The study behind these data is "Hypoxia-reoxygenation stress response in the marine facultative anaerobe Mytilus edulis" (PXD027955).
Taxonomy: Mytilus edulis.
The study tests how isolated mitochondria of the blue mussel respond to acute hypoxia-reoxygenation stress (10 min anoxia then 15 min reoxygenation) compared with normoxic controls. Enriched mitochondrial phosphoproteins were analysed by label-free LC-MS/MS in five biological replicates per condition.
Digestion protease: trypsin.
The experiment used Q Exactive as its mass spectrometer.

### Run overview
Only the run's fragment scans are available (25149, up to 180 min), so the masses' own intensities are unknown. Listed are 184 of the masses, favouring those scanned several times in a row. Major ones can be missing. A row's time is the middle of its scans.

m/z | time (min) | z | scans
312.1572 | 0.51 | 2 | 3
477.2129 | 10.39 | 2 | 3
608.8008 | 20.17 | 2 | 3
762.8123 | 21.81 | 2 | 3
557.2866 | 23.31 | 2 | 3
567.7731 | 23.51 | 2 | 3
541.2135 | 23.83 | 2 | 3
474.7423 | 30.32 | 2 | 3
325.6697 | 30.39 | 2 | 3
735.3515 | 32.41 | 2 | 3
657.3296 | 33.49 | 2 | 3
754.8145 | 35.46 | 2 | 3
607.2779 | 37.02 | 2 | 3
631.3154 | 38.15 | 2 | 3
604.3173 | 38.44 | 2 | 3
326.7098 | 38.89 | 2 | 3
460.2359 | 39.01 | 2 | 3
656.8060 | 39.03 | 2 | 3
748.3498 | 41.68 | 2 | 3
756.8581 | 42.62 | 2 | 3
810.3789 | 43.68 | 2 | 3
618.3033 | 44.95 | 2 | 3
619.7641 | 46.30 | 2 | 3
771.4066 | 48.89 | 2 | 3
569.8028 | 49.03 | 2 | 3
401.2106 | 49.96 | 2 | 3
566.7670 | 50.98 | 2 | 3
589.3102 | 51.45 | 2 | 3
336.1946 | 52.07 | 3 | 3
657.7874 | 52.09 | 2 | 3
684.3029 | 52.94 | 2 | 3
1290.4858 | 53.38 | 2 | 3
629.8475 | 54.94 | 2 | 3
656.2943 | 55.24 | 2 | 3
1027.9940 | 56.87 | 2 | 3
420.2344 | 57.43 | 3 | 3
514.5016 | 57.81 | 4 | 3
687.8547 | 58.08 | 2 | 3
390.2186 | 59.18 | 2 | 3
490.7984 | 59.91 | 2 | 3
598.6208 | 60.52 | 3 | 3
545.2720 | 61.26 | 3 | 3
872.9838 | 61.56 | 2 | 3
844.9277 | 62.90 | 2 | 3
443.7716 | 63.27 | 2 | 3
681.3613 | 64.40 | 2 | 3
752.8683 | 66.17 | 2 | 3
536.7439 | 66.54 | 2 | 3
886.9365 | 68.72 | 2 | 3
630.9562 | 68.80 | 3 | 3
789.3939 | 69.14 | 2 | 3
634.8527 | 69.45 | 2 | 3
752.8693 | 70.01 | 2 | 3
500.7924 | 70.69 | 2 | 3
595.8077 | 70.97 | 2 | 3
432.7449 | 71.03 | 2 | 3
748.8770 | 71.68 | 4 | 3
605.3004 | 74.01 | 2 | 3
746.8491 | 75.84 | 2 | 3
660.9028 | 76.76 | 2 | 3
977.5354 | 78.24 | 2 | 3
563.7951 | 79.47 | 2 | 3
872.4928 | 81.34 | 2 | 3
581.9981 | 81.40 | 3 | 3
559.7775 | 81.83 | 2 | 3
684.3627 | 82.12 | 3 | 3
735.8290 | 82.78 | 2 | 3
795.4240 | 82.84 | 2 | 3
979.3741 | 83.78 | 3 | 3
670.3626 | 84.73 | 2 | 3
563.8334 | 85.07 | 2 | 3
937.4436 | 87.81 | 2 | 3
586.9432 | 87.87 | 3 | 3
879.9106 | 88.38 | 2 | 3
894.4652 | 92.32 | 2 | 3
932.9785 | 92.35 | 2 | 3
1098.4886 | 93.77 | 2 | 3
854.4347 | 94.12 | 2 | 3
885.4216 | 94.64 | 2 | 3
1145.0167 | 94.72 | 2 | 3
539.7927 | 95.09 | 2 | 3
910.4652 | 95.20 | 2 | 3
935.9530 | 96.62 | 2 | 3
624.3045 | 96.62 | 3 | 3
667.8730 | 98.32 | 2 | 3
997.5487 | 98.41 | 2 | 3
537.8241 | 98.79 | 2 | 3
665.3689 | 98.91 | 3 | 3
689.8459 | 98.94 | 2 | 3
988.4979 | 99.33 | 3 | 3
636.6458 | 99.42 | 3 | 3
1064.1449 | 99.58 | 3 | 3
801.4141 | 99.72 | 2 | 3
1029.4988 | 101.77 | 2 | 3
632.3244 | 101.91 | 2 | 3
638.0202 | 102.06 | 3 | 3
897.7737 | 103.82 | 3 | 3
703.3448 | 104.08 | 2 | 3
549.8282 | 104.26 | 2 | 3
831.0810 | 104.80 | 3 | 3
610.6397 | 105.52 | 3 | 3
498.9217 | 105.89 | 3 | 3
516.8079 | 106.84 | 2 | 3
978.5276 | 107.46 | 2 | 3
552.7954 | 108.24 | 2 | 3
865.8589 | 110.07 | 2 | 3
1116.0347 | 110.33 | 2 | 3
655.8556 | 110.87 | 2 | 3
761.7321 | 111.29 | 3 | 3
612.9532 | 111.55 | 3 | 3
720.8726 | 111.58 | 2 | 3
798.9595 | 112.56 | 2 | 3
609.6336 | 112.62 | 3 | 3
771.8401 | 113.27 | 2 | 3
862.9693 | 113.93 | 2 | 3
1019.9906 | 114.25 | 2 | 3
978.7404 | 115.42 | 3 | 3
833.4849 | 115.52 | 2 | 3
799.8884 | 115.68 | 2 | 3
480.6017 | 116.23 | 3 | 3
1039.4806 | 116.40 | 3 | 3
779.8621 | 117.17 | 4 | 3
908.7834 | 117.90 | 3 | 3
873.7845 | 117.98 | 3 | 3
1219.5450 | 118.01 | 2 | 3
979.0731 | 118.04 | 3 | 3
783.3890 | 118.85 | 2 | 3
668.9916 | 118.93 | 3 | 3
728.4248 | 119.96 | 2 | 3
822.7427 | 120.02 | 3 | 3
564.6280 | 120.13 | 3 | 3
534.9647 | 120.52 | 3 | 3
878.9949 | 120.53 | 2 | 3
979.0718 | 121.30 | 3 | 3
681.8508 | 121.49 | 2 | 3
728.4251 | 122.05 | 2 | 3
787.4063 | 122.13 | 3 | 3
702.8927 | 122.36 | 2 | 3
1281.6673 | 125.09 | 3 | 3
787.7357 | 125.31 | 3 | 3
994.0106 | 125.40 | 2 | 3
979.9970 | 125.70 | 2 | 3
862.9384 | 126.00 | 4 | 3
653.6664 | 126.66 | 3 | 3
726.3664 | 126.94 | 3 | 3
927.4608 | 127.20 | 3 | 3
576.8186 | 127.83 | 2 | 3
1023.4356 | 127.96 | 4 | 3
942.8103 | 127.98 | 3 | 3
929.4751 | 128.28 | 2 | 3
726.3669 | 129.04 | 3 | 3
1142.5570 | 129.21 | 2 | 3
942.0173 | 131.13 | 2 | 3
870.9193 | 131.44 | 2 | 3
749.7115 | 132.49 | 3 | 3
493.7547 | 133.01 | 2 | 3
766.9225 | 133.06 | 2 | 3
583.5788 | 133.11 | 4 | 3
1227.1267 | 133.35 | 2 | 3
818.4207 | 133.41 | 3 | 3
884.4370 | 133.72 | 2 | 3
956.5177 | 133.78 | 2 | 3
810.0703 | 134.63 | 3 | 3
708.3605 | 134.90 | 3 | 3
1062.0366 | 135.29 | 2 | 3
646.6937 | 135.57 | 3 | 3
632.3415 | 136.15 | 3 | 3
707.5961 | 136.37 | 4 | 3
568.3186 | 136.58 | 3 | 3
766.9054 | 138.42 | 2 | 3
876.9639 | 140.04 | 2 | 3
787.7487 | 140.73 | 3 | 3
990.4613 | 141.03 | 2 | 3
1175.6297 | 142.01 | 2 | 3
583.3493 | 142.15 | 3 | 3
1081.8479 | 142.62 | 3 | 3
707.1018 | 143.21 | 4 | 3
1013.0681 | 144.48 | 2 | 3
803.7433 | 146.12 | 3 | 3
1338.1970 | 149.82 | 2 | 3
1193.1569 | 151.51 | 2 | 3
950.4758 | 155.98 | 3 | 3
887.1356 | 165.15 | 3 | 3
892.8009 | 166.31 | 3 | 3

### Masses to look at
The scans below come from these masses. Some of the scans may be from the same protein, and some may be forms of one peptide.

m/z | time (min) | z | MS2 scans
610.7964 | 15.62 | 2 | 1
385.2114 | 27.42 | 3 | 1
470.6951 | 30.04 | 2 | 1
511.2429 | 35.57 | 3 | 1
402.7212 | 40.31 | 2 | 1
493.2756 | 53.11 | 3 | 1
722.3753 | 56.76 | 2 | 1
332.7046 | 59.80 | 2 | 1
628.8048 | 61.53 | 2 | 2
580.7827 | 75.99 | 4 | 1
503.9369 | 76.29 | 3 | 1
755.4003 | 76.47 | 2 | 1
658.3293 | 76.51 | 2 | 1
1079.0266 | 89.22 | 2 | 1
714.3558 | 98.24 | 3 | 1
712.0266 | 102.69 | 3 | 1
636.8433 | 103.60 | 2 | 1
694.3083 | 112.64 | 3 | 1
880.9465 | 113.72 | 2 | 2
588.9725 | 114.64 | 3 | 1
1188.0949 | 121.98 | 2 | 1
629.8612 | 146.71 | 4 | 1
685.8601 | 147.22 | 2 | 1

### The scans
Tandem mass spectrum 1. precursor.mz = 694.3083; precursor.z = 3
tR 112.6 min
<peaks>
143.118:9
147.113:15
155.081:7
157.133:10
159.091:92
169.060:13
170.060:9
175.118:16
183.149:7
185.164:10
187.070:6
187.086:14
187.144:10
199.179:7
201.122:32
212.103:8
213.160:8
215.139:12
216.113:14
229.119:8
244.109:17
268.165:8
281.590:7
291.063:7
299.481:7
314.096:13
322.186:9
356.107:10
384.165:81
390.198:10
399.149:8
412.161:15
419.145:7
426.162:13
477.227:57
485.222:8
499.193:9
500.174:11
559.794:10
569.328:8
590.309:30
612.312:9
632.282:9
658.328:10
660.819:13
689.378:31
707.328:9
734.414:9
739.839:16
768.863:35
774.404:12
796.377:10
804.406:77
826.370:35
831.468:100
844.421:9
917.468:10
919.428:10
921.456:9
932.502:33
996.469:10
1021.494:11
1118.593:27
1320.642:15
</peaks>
Best candidate: EGGWDSESDWKDVLSGGEK (99%)
From: ABCD2 (MEDL_32465, A0A8S3SJM0)
Marked peaks: y1 = 147.113, y4 = 390.198, y5 = 477.227, y6 = 590.309, y7 = 689.378, y8 = 804.406, y9 = 932.502, y10 = 1118.593, y10²⁺ = 559.794, y12 = 1320.642, y12²⁺ = 660.819, y14²⁺ = 768.863, y15²⁺ = 826.370, y16²⁺ = 919.428, y17³⁺ = 632.282, b2 = 187.070, y4-NH3²⁺ = 187.086, b2-H2O = 169.060, b4-H2O = 412.161, VL-CO internal = 185.164, LS internal = 201.122, VL internal = 213.160, GW-CO internal = 216.113, GW internal = 244.109, immonium W = 159.091

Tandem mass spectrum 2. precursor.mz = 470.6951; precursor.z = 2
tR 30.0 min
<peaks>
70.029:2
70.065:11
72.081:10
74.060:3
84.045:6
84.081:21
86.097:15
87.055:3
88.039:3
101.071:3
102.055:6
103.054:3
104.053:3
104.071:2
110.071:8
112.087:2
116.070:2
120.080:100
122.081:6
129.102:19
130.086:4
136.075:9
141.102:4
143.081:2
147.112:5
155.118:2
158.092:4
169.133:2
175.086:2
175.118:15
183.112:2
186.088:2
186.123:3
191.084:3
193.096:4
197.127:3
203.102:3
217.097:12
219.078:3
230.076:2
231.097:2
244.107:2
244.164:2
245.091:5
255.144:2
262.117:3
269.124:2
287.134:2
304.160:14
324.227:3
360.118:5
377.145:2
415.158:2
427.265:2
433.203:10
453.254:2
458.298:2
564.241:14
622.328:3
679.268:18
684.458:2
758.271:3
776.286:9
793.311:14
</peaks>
Best candidate: FNDMEER (99%)
From: NAD(P)H oxidase (H2O2-forming) (MEDL_7909, A0A8S3QDP3)
Marked peaks: y1 = 175.118, y2 = 304.160, y3 = 433.203, y4 = 564.241, y5 = 679.268, y6 = 793.311, b2 = 262.117, b3 = 377.145, y1-NH3 = 158.092, y2-NH3 = 287.134, y6-NH3 = 776.286, b2-H2O = 244.107, b2-NH3 = 245.091, b3-NH3 = 360.118, ND internal = 230.076, immonium E-H2O = 84.045, immonium N = 87.055, immonium D = 88.039, immonium E = 102.055, immonium M = 104.053, immonium R-NH3 = 112.087, immonium F = 120.080

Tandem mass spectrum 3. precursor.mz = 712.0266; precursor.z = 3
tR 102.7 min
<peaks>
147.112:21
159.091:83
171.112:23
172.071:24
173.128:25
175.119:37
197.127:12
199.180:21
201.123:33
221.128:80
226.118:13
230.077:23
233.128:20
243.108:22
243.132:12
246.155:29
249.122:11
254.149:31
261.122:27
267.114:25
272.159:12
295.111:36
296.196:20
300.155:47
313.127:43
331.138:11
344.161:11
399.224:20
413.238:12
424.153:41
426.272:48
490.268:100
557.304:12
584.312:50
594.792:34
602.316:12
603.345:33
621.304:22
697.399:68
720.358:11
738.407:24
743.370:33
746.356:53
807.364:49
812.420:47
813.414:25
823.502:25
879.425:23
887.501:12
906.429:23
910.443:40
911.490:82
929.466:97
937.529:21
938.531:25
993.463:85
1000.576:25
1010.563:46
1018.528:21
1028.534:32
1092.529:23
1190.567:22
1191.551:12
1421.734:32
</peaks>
Best candidate: LSIINTPGFGDTEGLEKDAR via the M+1 peak (45%) or LSIIN[Deamidated]TPGFGDTEGLEKDAR (40%)
Deamidation and a 13C precursor both add about 1 Da.
From: MACPF domain-containing protein (MEDL_41642, A0A8S3TI81)
Marked peaks, assuming the first: y1 = 175.119, y2 = 246.155, y9 = 1018.528, y11 = 1190.567, y14²⁺ = 746.356, y17²⁺ = 910.443, b2 = 201.123, y3-NH3 = 344.161, b3-H2O = 296.196, a2 = 173.128

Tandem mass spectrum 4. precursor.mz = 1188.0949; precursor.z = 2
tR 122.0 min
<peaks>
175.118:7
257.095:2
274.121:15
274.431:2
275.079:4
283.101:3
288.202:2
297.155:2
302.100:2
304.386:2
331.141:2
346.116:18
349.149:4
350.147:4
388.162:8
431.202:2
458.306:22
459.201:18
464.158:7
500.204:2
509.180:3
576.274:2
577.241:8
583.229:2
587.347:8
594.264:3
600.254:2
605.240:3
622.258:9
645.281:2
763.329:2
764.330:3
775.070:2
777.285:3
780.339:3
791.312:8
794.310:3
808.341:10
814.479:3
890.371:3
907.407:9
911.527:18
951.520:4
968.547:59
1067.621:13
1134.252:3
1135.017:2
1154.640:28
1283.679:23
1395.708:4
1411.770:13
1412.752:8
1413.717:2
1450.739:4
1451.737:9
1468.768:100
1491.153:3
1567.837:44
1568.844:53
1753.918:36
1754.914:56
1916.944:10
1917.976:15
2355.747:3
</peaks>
Best candidate: LC[Carbamidomethyl]NAYWVGQESVGPNIEGLIR (99%)
From: NAD(P)H oxidase (H2O2-forming) (MEDL_7909, A0A8S3QDP3)
Marked peaks: y1 = 175.118, y2 = 288.202, y4 = 458.306, y5 = 587.347, y7 = 814.479, y8 = 911.527, y9 = 968.547, y10 = 1067.621, y11 = 1154.640, y12 = 1283.679, y14 = 1468.768, y15 = 1567.837, y16 = 1753.918, b2 = 274.121, b3 = 388.162, b4 = 459.201, b5 = 622.258, b6 = 808.341, b7 = 907.407, y9-NH3 = 951.520, y14-NH3 = 1451.737, b5-NH3 = 605.240, b6-NH3 = 791.312, a4 = 431.202, a5 = 594.264, C[Carbamidomethyl]N internal = 275.079, C[Carbamidomethyl]NA internal = 346.116, NAY internal = 349.149, YW internal = 350.147, C[Carbamidomethyl]NAY internal = 509.180, y15 13C = 1568.844, y16 13C = 1754.914

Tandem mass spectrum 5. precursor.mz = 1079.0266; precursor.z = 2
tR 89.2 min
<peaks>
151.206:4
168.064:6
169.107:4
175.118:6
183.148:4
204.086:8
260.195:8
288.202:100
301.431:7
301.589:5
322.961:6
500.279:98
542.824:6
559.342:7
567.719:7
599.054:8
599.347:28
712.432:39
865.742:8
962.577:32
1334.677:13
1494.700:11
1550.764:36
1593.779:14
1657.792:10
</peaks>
Best candidate: GM[Oxidation]TSTLSEQEDHILVPDLR (90%)
From: NAD(P)H oxidase (H2O2-forming) (MEDL_7909, A0A8S3QDP3)
Marked peaks: y1 = 175.118, y2 = 288.202, y4 = 500.279, y5 = 599.347, y6 = 712.432, y8 = 962.577, y13 = 1550.764, b14-CH4SO = 1494.700

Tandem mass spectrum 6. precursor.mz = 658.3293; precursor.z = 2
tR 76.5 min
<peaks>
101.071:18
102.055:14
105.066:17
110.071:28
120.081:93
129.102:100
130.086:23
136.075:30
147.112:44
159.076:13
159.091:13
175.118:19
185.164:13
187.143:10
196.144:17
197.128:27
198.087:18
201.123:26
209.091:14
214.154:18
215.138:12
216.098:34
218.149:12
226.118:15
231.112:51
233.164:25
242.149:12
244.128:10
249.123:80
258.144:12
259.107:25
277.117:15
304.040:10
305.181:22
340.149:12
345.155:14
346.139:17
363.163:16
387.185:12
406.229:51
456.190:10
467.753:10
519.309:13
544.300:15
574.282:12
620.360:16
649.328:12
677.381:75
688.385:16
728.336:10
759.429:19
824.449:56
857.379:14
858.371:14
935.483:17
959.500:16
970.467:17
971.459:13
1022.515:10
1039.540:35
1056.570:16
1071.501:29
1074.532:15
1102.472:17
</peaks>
Best candidate: EFSQFGTITSAK (99%)
From: Polyadenylate-binding protein (MEDL_46622, A0A8S3TYX2)
Marked peaks: y1 = 147.112, y2 = 218.149, y3 = 305.181, y4 = 406.229, y5 = 519.309, y6 = 620.360, y7 = 677.381, y8 = 824.449, y10 = 1039.540, b2 = 277.117, y1-H2O = 129.102, y1-NH3 = 130.086, y2-NH3 = 201.123, y9-NH3 = 935.483, y9-H2O²⁺ = 467.753, y10-NH3 = 1022.515, b2-H2O = 259.107, b3-H2O = 346.139, a1 = 102.055, a2 = 249.123, parent-H2O²⁺ = 649.328, GT internal = 159.076, TI-CO internal = 187.143, TI-H2O internal = 197.128, SQ-H2O internal = 198.087, TI internal = 215.138, SQ internal = 216.098, FSQ-H2O internal = 345.155, FSQ internal = 363.163, immonium Q = 101.071, immonium F = 120.081

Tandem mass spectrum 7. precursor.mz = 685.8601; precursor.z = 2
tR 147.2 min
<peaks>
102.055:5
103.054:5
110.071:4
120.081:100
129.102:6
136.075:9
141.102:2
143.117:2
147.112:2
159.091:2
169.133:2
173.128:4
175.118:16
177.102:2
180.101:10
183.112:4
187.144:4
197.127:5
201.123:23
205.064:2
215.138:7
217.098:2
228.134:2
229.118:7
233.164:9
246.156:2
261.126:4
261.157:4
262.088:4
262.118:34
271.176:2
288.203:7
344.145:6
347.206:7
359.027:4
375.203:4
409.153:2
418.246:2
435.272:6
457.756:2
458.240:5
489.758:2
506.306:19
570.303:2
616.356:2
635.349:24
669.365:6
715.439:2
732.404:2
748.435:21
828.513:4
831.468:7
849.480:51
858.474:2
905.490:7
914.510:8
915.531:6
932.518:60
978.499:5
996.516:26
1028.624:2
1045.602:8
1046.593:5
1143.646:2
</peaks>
Best candidate: GGFIM[Oxidation]TLEAFLR (99%)
From: NAD(P)H oxidase (H2O2-forming) (MEDL_7909, A0A8S3QDP3)
Marked peaks: y1 = 175.118, y2 = 288.203, y3 = 435.272, y4 = 506.306, y5 = 635.349, y6 = 748.435, y7 = 849.480, y8 = 996.516, b3 = 262.118, b4 = 375.203, y2-NH3 = 271.176, y3-NH3 = 418.246, y7-H2O = 831.468, y8-CH4SO = 932.518, y8-H2O = 978.499, y8-H2O²⁺ = 489.758, y9-CH4SO = 1045.602, b5-CH4SO = 458.240, a4 = 347.206, TL-CO internal = 187.144, TL-H2O internal = 197.127, TL internal = 215.138, FI-CO internal = 233.164, IM[Oxidation] internal = 261.126, FI internal = 261.157, immonium E = 102.055, immonium F = 120.081

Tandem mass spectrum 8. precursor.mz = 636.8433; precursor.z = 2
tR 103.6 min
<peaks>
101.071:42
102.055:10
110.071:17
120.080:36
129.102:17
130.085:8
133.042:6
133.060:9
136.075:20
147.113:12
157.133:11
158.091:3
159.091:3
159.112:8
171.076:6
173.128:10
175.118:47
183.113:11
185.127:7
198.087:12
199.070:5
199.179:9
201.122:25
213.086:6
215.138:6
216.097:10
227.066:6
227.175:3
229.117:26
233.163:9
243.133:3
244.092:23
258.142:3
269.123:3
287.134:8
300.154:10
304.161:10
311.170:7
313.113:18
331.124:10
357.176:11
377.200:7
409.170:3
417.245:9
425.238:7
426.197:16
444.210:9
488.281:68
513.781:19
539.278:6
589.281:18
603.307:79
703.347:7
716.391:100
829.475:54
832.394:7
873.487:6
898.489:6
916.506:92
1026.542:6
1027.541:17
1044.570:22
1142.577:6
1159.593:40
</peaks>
Best candidate: IN[Deamidated]QSLIDAIER (99%)
From: NAD(P)H oxidase (H2O2-forming) (MEDL_7909, A0A8S3QDP3)
Marked peaks: y1 = 175.118, y2 = 304.161, y3 = 417.245, y4 = 488.281, y5 = 603.307, y6 = 716.391, y7 = 829.475, y8 = 916.506, y9 = 1044.570, y10 = 1159.593, b2 = 229.117, b3 = 357.176, b4 = 444.210, y1-NH3 = 158.091, y2-NH3 = 287.134, y8-H2O = 898.489, y9-NH3 = 1027.541, y9-H2O²⁺ = 513.781, b4-H2O = 426.197, b5-H2O = 539.278, a2 = 201.122, AI-CO internal = 157.133, AI internal = 185.127, QS-H2O internal = 198.087, LI-CO internal = 199.179, IE-CO internal = 215.138, QS internal = 216.097, LI internal = 227.175, IE internal = 243.133, N[Deamidated]Q internal = 244.092, IDA internal = 300.154, N[Deamidated]QS-H2O internal = 313.113, N[Deamidated]QS internal = 331.124, immonium Q = 101.071, immonium E = 102.055

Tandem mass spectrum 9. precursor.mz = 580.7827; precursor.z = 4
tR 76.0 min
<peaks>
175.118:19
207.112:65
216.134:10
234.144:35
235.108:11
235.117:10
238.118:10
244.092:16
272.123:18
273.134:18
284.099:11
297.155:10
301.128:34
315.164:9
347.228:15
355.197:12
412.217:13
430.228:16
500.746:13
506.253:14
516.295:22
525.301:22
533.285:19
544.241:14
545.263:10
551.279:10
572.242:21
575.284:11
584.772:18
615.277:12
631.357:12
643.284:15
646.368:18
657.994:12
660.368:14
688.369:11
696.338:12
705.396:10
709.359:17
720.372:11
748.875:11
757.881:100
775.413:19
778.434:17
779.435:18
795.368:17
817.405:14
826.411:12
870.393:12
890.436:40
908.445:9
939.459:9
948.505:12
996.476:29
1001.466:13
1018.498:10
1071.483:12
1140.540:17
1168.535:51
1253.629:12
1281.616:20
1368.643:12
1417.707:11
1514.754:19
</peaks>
Best candidate: YADGVYHPSGADRPNPFELSK (90%)
From: NAD(P)H oxidase (H2O2-forming) (MEDL_7909, A0A8S3QDP3)
Marked peaks: y2 = 234.144, y3 = 347.228, y13 = 1417.707, y13²⁺ = 709.359, y14 = 1514.754, y14²⁺ = 757.881, y15²⁺ = 826.411, y15³⁺ = 551.279, b2 = 235.108, b19³⁺ = 696.338, y2-H2O = 216.134, y7-NH3 = 817.405, y14-H2O²⁺ = 748.875, a2 = 207.112, ADG internal = 244.092, DGV internal = 272.123

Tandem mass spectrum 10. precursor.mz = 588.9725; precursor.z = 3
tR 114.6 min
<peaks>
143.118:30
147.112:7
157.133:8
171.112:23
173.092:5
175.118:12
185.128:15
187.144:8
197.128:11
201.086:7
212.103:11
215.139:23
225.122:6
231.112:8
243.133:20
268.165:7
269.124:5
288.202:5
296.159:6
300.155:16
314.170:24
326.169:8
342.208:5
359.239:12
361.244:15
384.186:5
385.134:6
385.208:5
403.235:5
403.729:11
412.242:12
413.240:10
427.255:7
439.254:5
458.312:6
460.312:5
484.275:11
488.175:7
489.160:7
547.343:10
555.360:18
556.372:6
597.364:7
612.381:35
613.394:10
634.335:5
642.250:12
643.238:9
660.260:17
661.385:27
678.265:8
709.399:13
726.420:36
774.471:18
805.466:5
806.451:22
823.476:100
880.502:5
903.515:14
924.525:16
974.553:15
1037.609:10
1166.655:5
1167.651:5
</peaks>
Best candidate: QFDDATIAEINSVTLK (99%)
From: NAD(P)H oxidase (H2O2-forming) (MEDL_7909, A0A8S3QDP3)
Marked peaks: y1 = 147.112, y3 = 361.244, y4 = 460.312, y5 = 547.343, y6 = 661.385, y7 = 774.471, y8 = 903.515, y9 = 974.553, b6 = 678.265, b4-H2O = 488.175, b4-NH3 = 489.160, b6-H2O = 660.260

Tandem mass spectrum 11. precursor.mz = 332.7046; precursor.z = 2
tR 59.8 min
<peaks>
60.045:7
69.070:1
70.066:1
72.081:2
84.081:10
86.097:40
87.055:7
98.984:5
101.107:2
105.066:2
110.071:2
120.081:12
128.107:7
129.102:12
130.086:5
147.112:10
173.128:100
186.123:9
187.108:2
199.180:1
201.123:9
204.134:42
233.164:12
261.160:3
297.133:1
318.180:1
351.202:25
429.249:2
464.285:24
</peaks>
Best candidate: no reliable match

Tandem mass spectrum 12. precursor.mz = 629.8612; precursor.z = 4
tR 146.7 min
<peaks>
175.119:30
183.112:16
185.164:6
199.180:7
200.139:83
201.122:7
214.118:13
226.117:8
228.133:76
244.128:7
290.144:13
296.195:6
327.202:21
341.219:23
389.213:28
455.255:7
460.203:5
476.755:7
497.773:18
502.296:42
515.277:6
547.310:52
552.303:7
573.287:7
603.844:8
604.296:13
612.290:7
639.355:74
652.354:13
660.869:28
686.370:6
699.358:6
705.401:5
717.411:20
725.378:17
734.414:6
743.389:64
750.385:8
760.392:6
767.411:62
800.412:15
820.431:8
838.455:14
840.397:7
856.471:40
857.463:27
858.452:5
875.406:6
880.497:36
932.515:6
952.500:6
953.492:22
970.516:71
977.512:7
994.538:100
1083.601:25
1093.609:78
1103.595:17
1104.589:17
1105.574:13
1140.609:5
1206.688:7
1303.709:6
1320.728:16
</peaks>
Best candidate: GLTDKDLINILNIVNLQHIVDR (99%)
From: ABCD2 (MEDL_32465, A0A8S3SJM0)
Marked peaks: y1 = 175.119, y2 = 290.144, y3 = 389.213, y4 = 502.296, y5 = 639.355, y6 = 767.411, y7 = 880.497, y8 = 994.538, y8²⁺ = 497.773, y9 = 1093.609, y9²⁺ = 547.310, y10 = 1206.688, y10²⁺ = 603.844, y11 = 1320.728, y11²⁺ = 660.869, y12²⁺ = 717.411, b5 = 515.277, b7 = 743.389, b8 = 856.471, b9 = 970.516, b10 = 1083.601, y6-NH3 = 750.385, y8-NH3 = 977.512, y11-NH3 = 1303.709, y11-NH3²⁺ = 652.354, b6-H2O = 612.290, b7-H2O = 725.378, b8-H2O = 838.455, b9-H2O = 952.500, b9-NH3 = 953.492, b9-H2O²⁺ = 476.755, IN-CO internal = 200.139, VN internal = 214.118, IN internal = 228.133, DK internal = 244.128, NIV internal = 327.202, LIN internal = 341.219, NILN internal = 455.255, TDKD internal = 460.203

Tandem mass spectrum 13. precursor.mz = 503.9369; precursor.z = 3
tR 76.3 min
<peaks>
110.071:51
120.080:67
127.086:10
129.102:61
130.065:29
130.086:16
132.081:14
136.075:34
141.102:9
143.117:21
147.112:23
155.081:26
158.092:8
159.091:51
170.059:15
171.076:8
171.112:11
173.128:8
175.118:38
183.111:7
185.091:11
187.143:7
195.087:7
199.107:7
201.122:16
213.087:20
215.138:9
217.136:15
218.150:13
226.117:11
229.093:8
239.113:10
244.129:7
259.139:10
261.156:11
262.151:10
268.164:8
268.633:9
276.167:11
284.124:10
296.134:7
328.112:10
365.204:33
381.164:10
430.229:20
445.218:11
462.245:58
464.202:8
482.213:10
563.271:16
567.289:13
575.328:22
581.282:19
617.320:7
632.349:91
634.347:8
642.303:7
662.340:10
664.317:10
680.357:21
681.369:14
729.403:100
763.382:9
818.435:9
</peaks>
Best candidate: WGHTVVTPGIWTR (99%)
From: NAD(P)H oxidase (H2O2-forming) (MEDL_7909, A0A8S3QDP3)
Marked peaks: y1 = 175.118, y2 = 276.167, y3 = 462.245, y4 = 575.328, y5 = 632.349, y6 = 729.403, y6²⁺ = 365.204, b3 = 381.164, b4 = 482.213, b5 = 581.282, y1-NH3 = 158.092, y2-NH3 = 259.139, y3-NH3 = 445.218, b4-H2O = 464.202, b5-H2O = 563.271, b6-H2O = 662.340, b7-H2O = 763.382, PG-CO internal = 127.086, GI-CO internal = 143.117, PG internal = 155.081, GI internal = 171.112, TV-CO internal = 173.128, TV-H2O internal = 183.111, GH internal = 195.087, TP internal = 199.107, TV internal = 201.122, HT internal = 239.113, PGI internal = 268.164, GHT internal = 296.134, immonium H = 110.071, immonium W = 159.091

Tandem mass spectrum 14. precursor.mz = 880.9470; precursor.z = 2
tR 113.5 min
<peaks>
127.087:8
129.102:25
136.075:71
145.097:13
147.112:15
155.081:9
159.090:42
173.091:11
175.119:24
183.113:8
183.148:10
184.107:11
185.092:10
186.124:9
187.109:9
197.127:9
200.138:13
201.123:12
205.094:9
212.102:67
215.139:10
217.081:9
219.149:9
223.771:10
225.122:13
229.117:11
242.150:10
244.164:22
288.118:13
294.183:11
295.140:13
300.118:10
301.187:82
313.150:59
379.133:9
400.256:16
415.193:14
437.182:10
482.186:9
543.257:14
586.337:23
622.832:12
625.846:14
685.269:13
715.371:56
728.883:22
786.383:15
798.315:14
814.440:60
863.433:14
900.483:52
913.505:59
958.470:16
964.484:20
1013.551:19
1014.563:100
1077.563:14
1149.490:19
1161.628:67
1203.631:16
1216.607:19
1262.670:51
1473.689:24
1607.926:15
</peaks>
Best candidate: TADPNTFTVVEWVGPK (99%)
From: NAD(P)H oxidase (H2O2-forming) (MEDL_7909, A0A8S3QDP3)
Marked peaks: y1 = 147.112, y2 = 244.164, y3 = 301.187, y4 = 400.256, y5 = 586.337, y6 = 715.371, y7 = 814.440, y8 = 913.505, y9 = 1014.563, y10 = 1161.628, y11 = 1262.670, b2 = 173.091, b3 = 288.118, y1-H2O = 129.102, y11-H2O²⁺ = 622.832, y13-NH3²⁺ = 728.883, y14-NH3²⁺ = 786.383, b2-H2O = 155.081, b5-NH3 = 482.186, a2 = 145.097, TV-H2O internal = 183.113, PN-CO internal = 184.107, TV internal = 201.123, PN internal = 212.102, VE internal = 229.117, PNT-H2O internal = 295.140, PNT internal = 313.150, VEW internal = 415.193, immonium W = 159.090

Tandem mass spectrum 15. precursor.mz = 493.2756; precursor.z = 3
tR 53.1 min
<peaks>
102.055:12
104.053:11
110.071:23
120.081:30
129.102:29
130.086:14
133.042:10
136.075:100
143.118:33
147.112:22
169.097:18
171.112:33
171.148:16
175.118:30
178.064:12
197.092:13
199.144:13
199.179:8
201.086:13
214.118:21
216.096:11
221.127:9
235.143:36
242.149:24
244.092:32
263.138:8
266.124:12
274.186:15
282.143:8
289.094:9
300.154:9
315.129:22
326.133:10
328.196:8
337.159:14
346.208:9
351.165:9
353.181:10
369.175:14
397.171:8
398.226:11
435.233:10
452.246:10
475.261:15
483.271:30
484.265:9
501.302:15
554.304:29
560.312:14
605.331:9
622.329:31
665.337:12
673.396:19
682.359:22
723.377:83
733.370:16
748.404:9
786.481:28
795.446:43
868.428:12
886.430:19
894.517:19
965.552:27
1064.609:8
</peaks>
Best candidate: VNEAVAVLQAHQAK (99%)
From: Polyadenylate-binding protein (MEDL_46622, A0A8S3TYX2)
Marked peaks: y1 = 147.112, y3 = 346.208, y4 = 483.271, y5 = 554.304, y6 = 682.359, y7 = 795.446, y7²⁺ = 398.226, y8 = 894.517, y9 = 965.552, y10 = 1064.609, b2 = 214.118, y1-H2O = 129.102, y1-NH3 = 130.086, y3-H2O = 328.196, y6-NH3 = 665.337, b2-NH3 = 197.092, b3-NH3 = 326.133, b4-NH3 = 397.171, b12-NH3²⁺ = 622.329, AVA internal = 242.149, EAV-H2O internal = 282.143, EAV internal = 300.154, NEA internal = 315.129, QAH internal = 337.159, immonium E = 102.055, immonium H = 110.071

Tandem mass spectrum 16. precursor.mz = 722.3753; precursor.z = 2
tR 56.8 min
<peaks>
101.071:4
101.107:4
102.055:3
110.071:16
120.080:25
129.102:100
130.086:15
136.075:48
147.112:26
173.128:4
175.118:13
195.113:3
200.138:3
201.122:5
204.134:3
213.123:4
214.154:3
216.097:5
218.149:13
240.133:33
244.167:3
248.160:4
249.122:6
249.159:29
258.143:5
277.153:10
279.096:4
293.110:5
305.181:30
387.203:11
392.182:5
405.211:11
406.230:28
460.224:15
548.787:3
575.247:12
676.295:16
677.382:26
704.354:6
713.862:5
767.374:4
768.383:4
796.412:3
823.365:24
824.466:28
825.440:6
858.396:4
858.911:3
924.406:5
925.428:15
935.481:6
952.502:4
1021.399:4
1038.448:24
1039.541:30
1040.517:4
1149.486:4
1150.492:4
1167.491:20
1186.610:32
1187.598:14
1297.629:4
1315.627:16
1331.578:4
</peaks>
Against scan 6, the neutral mass is about 128.09 Da heavier. Recurring here: scan 6's y1, y2, y3, y4, y7, y8 and y10. Shifted by that mass: that scan's b2 to 405.211 (b3 here).
Best candidate: KEFSQFGTITSAK (99%)
From: Polyadenylate-binding protein (MEDL_46622, A0A8S3TYX2)
Marked peaks: y1 = 147.112, y2 = 218.149, y3 = 305.181, y4 = 406.230, y7 = 677.382, y8 = 824.466, y9 = 952.502, y10 = 1039.541, y11 = 1186.610, y12 = 1315.627, b2 = 258.143, b3 = 405.211, b6 = 767.374, b8 = 925.428, b12 = 1297.629, y1-H2O = 129.102, y1-NH3 = 130.086, y2-H2O = 200.138, y2-NH3 = 201.122, y9-NH3 = 935.481, b2-H2O = 240.133, b3-H2O = 387.203, a1 = 101.107, parent-NH3²⁺ = 713.862, SQ internal = 216.097, immonium Q = 101.071, immonium E = 102.055, immonium F = 120.080

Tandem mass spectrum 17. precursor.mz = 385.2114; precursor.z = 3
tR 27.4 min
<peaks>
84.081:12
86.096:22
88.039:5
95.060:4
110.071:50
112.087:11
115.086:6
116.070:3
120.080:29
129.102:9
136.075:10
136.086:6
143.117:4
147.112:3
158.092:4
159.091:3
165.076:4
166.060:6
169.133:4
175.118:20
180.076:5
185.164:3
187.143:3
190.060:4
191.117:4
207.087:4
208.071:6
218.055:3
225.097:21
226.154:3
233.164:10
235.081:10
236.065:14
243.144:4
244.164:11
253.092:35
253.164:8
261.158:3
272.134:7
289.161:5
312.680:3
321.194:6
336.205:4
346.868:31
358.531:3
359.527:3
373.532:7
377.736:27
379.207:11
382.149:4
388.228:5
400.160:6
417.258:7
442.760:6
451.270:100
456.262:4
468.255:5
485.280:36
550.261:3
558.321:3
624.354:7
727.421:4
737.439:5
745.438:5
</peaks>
Best candidate: DHFLRPVNR (99%)
From: NAD(P)H oxidase (H2O2-forming) (MEDL_7909, A0A8S3QDP3)
Marked peaks: y1 = 175.118, y2 = 289.161, y3 = 388.228, y4 = 485.280, y4²⁺ = 243.144, y5²⁺ = 321.194, y6²⁺ = 377.736, y7²⁺ = 451.270, y8³⁺ = 346.868, b2 = 253.092, b3 = 400.160, y1-NH3 = 158.092, y2-NH3 = 272.134, y4-NH3 = 468.255, y5-NH3 = 624.354, y5-NH3²⁺ = 312.680, y6-NH3 = 737.439, y7-NH3²⁺ = 442.760, b2-H2O = 235.081, b3-H2O = 382.149, a1 = 88.039, a2 = 225.097, parent-H2O³⁺ = 379.207, FL-CO internal = 233.164, FL internal = 261.158, FLR internal = 417.258, immonium L/I = 86.096, immonium H = 110.071, immonium R-NH3 = 112.087, immonium F = 120.080

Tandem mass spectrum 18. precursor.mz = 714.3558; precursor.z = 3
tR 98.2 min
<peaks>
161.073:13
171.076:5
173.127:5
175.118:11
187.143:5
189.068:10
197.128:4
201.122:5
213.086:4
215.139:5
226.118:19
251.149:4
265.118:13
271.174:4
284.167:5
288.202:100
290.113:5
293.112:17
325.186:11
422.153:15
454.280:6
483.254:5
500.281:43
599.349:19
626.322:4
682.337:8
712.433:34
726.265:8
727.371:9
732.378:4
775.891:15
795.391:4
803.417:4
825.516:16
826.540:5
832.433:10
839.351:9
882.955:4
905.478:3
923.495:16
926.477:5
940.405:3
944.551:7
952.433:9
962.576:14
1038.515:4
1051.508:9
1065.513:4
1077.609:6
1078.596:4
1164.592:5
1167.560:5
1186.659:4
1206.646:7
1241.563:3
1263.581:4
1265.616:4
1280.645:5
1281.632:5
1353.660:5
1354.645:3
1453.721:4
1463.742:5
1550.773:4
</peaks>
Compared with scan 5, this peptide measures about 15.99 Da lighter. The peaks in common include that scan's y1, y2, y4, y5, y6, y8 and y13.
Best candidate: GMTSTLSEQEDHILVPDLR (99%)
From: NAD(P)H oxidase (H2O2-forming) (MEDL_7909, A0A8S3QDP3)
Marked peaks: y1 = 175.118, y2 = 288.202, y4 = 500.281, y5 = 599.349, y6 = 712.433, y7 = 825.516, y8 = 962.576, y9 = 1077.609, y10 = 1206.646, y12 = 1463.742, y12²⁺ = 732.378, y13 = 1550.773, y13²⁺ = 775.891, y14²⁺ = 832.433, y15²⁺ = 882.955, y16²⁺ = 926.477, b2 = 189.068, b3 = 290.113, y2-NH3 = 271.174, y4-NH3 = 483.254, a2 = 161.073, LS-CO internal = 173.127, TL-CO internal = 187.143, VP internal = 197.128, LS internal = 201.122, PD internal = 213.086, TL internal = 215.139, HI internal = 251.149

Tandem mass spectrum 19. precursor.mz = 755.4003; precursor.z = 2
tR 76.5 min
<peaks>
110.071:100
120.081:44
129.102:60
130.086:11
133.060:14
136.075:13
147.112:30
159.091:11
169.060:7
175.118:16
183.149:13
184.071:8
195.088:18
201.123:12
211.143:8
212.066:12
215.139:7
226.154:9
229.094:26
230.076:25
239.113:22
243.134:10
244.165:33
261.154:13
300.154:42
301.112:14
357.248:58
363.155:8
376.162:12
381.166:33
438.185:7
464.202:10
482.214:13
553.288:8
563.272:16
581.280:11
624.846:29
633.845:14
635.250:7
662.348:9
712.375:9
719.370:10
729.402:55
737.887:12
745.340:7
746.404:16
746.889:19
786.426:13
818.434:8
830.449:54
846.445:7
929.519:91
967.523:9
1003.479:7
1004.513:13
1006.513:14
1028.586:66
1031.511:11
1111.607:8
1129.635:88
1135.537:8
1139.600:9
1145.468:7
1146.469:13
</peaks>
The same neutral mass as scan 13, in a different charge state and at about the same time. Shared peaks include scan 13's b3, b4, b5, y1 and y6.
Best candidate: WGHTVVTPGIWTR (99%)
From: NAD(P)H oxidase (H2O2-forming) (MEDL_7909, A0A8S3QDP3)
Marked peaks: y1 = 175.118, y6 = 729.402, y7 = 830.449, y8 = 929.519, y9 = 1028.586, y10 = 1129.635, y11²⁺ = 633.845, b3 = 381.166, b4 = 482.214, b5 = 581.280, y6-NH3 = 712.375, y11-H2O²⁺ = 624.846, b3-H2O = 363.155, b4-H2O = 464.202, b5-H2O = 563.272, a5 = 553.288, parent-NH3²⁺ = 746.889, GH internal = 195.088, TV internal = 201.123, HT internal = 239.113, immonium H = 110.071, immonium W = 159.091

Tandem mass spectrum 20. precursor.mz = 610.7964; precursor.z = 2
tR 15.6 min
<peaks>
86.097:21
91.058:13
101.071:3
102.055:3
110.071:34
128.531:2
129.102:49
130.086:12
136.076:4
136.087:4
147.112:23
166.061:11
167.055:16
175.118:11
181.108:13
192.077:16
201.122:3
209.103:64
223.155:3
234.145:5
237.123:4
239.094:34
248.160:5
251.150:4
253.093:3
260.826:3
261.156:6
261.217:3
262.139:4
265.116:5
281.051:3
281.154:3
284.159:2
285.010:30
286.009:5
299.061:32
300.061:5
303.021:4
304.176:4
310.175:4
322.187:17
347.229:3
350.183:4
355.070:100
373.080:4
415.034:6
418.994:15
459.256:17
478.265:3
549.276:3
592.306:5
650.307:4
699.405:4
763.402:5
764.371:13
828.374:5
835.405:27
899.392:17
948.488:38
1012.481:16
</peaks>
Best candidate: AHLASQYM[Oxidation]QR (90%)
From: Polyadenylate-binding protein (MEDL_46622, A0A8S3TYX2)
Marked peaks: y1 = 175.118, y6 = 828.374, y7 = 899.392, y8 = 1012.481, b2 = 209.103, b3 = 322.187, y4-CH4SO = 549.276, y6-CH4SO = 764.371, y7-CH4SO = 835.405, y8-CH4SO = 948.488, b3-H2O = 304.176, a2 = 181.108, immonium L/I = 86.097, immonium Q = 101.071, immonium H = 110.071, immonium Y = 136.076

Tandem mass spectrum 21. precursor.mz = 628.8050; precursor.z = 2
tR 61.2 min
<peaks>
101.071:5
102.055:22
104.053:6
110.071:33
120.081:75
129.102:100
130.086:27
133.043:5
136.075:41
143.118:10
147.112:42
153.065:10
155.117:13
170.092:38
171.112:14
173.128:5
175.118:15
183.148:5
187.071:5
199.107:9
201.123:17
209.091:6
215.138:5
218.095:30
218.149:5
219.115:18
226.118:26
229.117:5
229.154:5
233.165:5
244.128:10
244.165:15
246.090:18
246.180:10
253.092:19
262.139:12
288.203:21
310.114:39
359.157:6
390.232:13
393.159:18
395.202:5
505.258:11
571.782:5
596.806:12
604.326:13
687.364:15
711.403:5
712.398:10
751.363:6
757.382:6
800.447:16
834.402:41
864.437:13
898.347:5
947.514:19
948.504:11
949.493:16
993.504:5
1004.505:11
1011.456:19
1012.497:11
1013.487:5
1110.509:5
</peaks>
Best candidate: NMFLM[Oxidation]VDKDK (99%)
From: NAD(P)H oxidase (H2O2-forming) (MEDL_7909, A0A8S3QDP3)
Marked peaks: y1 = 147.112, y2 = 262.139, y3 = 390.232, y4 = 505.258, y5 = 604.326, y6 = 751.363, y7 = 864.437, y9²⁺ = 571.782, b2 = 246.090, b3 = 393.159, b9 = 1110.509, y1-H2O = 129.102, y1-NH3 = 130.086, y2-H2O = 244.128, y6-CH4SO = 687.364, y7-CH4SO = 800.447, y8-CH4SO = 947.514, y8-H2O = 993.504, a2 = 218.095, parent-CH4SO²⁺ = 596.806, DKD internal = 359.157, immonium M = 104.053, immonium F = 120.081

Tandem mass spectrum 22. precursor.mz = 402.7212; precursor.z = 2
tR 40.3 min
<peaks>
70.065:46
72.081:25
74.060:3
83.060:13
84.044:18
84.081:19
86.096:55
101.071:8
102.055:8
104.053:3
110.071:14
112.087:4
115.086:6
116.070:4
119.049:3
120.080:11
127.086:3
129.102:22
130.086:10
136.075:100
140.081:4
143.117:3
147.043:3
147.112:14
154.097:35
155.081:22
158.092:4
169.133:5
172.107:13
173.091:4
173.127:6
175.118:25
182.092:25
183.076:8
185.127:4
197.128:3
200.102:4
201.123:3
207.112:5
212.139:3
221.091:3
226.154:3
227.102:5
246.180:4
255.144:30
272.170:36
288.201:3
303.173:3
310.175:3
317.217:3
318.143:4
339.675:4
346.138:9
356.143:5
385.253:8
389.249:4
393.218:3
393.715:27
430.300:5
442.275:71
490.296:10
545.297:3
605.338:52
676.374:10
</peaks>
Best candidate: QAYGLPR (99%)
From: NAD(P)H oxidase (H2O2-forming) (MEDL_7909, A0A8S3QDP3)
Marked peaks: y1 = 175.118, y2 = 272.170, y3 = 385.253, y4 = 442.275, y5 = 605.338, y5²⁺ = 303.173, y6 = 676.374, b2 = 200.102, y1-NH3 = 158.092, y2-NH3 = 255.144, b2-H2O = 182.092, b2-NH3 = 183.076, b3-NH3 = 346.138, a1 = 101.071, a2 = 172.107, parent-H2O²⁺ = 393.715, YG internal = 221.091, immonium P = 70.065, immonium Q-NH3 = 84.044, immonium L/I = 86.096, immonium R-NH3 = 112.087, immonium Y = 136.075

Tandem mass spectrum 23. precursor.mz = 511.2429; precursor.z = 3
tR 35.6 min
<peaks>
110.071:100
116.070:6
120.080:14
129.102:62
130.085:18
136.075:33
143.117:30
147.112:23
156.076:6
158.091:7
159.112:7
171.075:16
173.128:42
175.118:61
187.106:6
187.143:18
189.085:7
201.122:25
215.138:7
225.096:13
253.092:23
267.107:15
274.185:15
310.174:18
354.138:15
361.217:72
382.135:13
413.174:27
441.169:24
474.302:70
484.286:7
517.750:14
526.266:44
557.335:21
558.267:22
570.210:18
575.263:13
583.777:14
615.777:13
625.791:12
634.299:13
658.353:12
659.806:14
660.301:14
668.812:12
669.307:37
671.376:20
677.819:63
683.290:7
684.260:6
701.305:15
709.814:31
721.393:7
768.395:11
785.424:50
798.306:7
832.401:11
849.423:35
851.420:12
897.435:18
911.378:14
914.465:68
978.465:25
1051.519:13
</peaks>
Best candidate: ISTDHENNM[Oxidation]LSVR (99%)
From: NAD(P)H oxidase (H2O2-forming) (MEDL_7909, A0A8S3QDP3)
Marked peaks: y1 = 175.118, y2 = 274.185, y3 = 361.217, y4 = 474.302, y7 = 849.423, y8 = 978.465, y9²⁺ = 558.267, y10²⁺ = 615.777, y12²⁺ = 709.814, b2 = 201.122, b6 = 683.290, b8 = 911.378, y1-NH3 = 158.091, y5-CH4SO = 557.335, y6-CH4SO = 671.376, y7-CH4SO = 785.424, y7-NH3 = 832.401, y8-CH4SO = 914.465, y9-CH4SO = 1051.519, y9-CH4SO²⁺ = 526.266, y10-CH4SO²⁺ = 583.777, y12-CH4SO²⁺ = 677.819, y12-NH3²⁺ = 701.305, a2 = 173.128, TDH internal = 354.138, DHE internal = 382.135, STDH internal = 441.169, immonium H = 110.071

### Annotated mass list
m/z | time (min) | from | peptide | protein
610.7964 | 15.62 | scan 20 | AHLASQYM[Oxidation]QR | Polyadenylate-binding protein (A0A8S3TYX2)
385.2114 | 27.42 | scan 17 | DHFLRPVNR | NAD(P)H oxidase (H2O2-forming) (A0A8S3QDP3)
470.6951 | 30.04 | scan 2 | FNDMEER | NAD(P)H oxidase (H2O2-forming) (A0A8S3QDP3)
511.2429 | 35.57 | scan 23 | ISTDHENNM[Oxidation]LSVR | NAD(P)H oxidase (H2O2-forming) (A0A8S3QDP3)
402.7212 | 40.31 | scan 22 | QAYGLPR | NAD(P)H oxidase (H2O2-forming) (A0A8S3QDP3)
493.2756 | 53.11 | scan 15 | VNEAVAVLQAHQAK | Polyadenylate-binding protein (A0A8S3TYX2)
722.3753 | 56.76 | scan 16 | KEFSQFGTITSAK | Polyadenylate-binding protein (A0A8S3TYX2)
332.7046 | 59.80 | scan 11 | unassigned | -
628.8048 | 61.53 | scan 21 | NMFLM[Oxidation]VDKDK | NAD(P)H oxidase (H2O2-forming) (A0A8S3QDP3)
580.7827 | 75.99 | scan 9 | YADGVYHPSGADRPNPFELSK | NAD(P)H oxidase (H2O2-forming) (A0A8S3QDP3)
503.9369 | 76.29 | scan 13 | WGHTVVTPGIWTR | NAD(P)H oxidase (H2O2-forming) (A0A8S3QDP3)
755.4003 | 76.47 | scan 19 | WGHTVVTPGIWTR | NAD(P)H oxidase (H2O2-forming) (A0A8S3QDP3)
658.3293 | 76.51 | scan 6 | EFSQFGTITSAK | Polyadenylate-binding protein (A0A8S3TYX2)
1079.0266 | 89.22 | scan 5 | GM[Oxidation]TSTLSEQEDHILVPDLR | NAD(P)H oxidase (H2O2-forming) (A0A8S3QDP3)
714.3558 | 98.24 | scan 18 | GMTSTLSEQEDHILVPDLR | NAD(P)H oxidase (H2O2-forming) (A0A8S3QDP3)
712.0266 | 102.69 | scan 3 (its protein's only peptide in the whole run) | LSIINTPGFGDTEGLEKDAR via the M+1 peak (uncertain) | MACPF domain-containing protein (A0A8S3TI81) (rests on one peptide)
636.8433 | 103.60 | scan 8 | IN[Deamidated]QSLIDAIER | NAD(P)H oxidase (H2O2-forming) (A0A8S3QDP3)
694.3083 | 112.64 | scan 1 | EGGWDSESDWKDVLSGGEK | ABCD2 (A0A8S3SJM0)
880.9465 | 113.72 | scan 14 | TADPNTFTVVEWVGPK | NAD(P)H oxidase (H2O2-forming) (A0A8S3QDP3)
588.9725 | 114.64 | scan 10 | QFDDATIAEINSVTLK | NAD(P)H oxidase (H2O2-forming) (A0A8S3QDP3)
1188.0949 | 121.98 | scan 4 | LC[Carbamidomethyl]NAYWVGQESVGPNIEGLIR | NAD(P)H oxidase (H2O2-forming) (A0A8S3QDP3)
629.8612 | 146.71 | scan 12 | GLTDKDLINILNIVNLQHIVDR | ABCD2 (A0A8S3SJM0)
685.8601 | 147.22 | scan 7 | GGFIM[Oxidation]TLEAFLR | NAD(P)H oxidase (H2O2-forming) (A0A8S3QDP3)

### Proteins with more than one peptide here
- Scans 1 and 12: 2 peptides of ABCD2 (MEDL_32465, A0A8S3SJM0). These scans cover residues 568-608 of its 740 residues.
- Scans 2, 4, 5, 7, 8, 9, 10, 13, 14, 17, 18, 19, 21, 22 and 23: 13 peptides of NAD(P)H oxidase (H2O2-forming) (MEDL_7909, A0A8S3QDP3). These scans cover residues 57-77, 223-231, 354-366, 395-434, 469-475, 491-501, 562-577, 685-700, 746-758, 769-787 and 875-884 of its 1571 residues.
- Scans 6, 15, 16 and 20: 4 peptides of Polyadenylate-binding protein (MEDL_46622, A0A8S3TYX2). These scans cover residues 316-328, 380-389 and 624-637 of its 647 residues.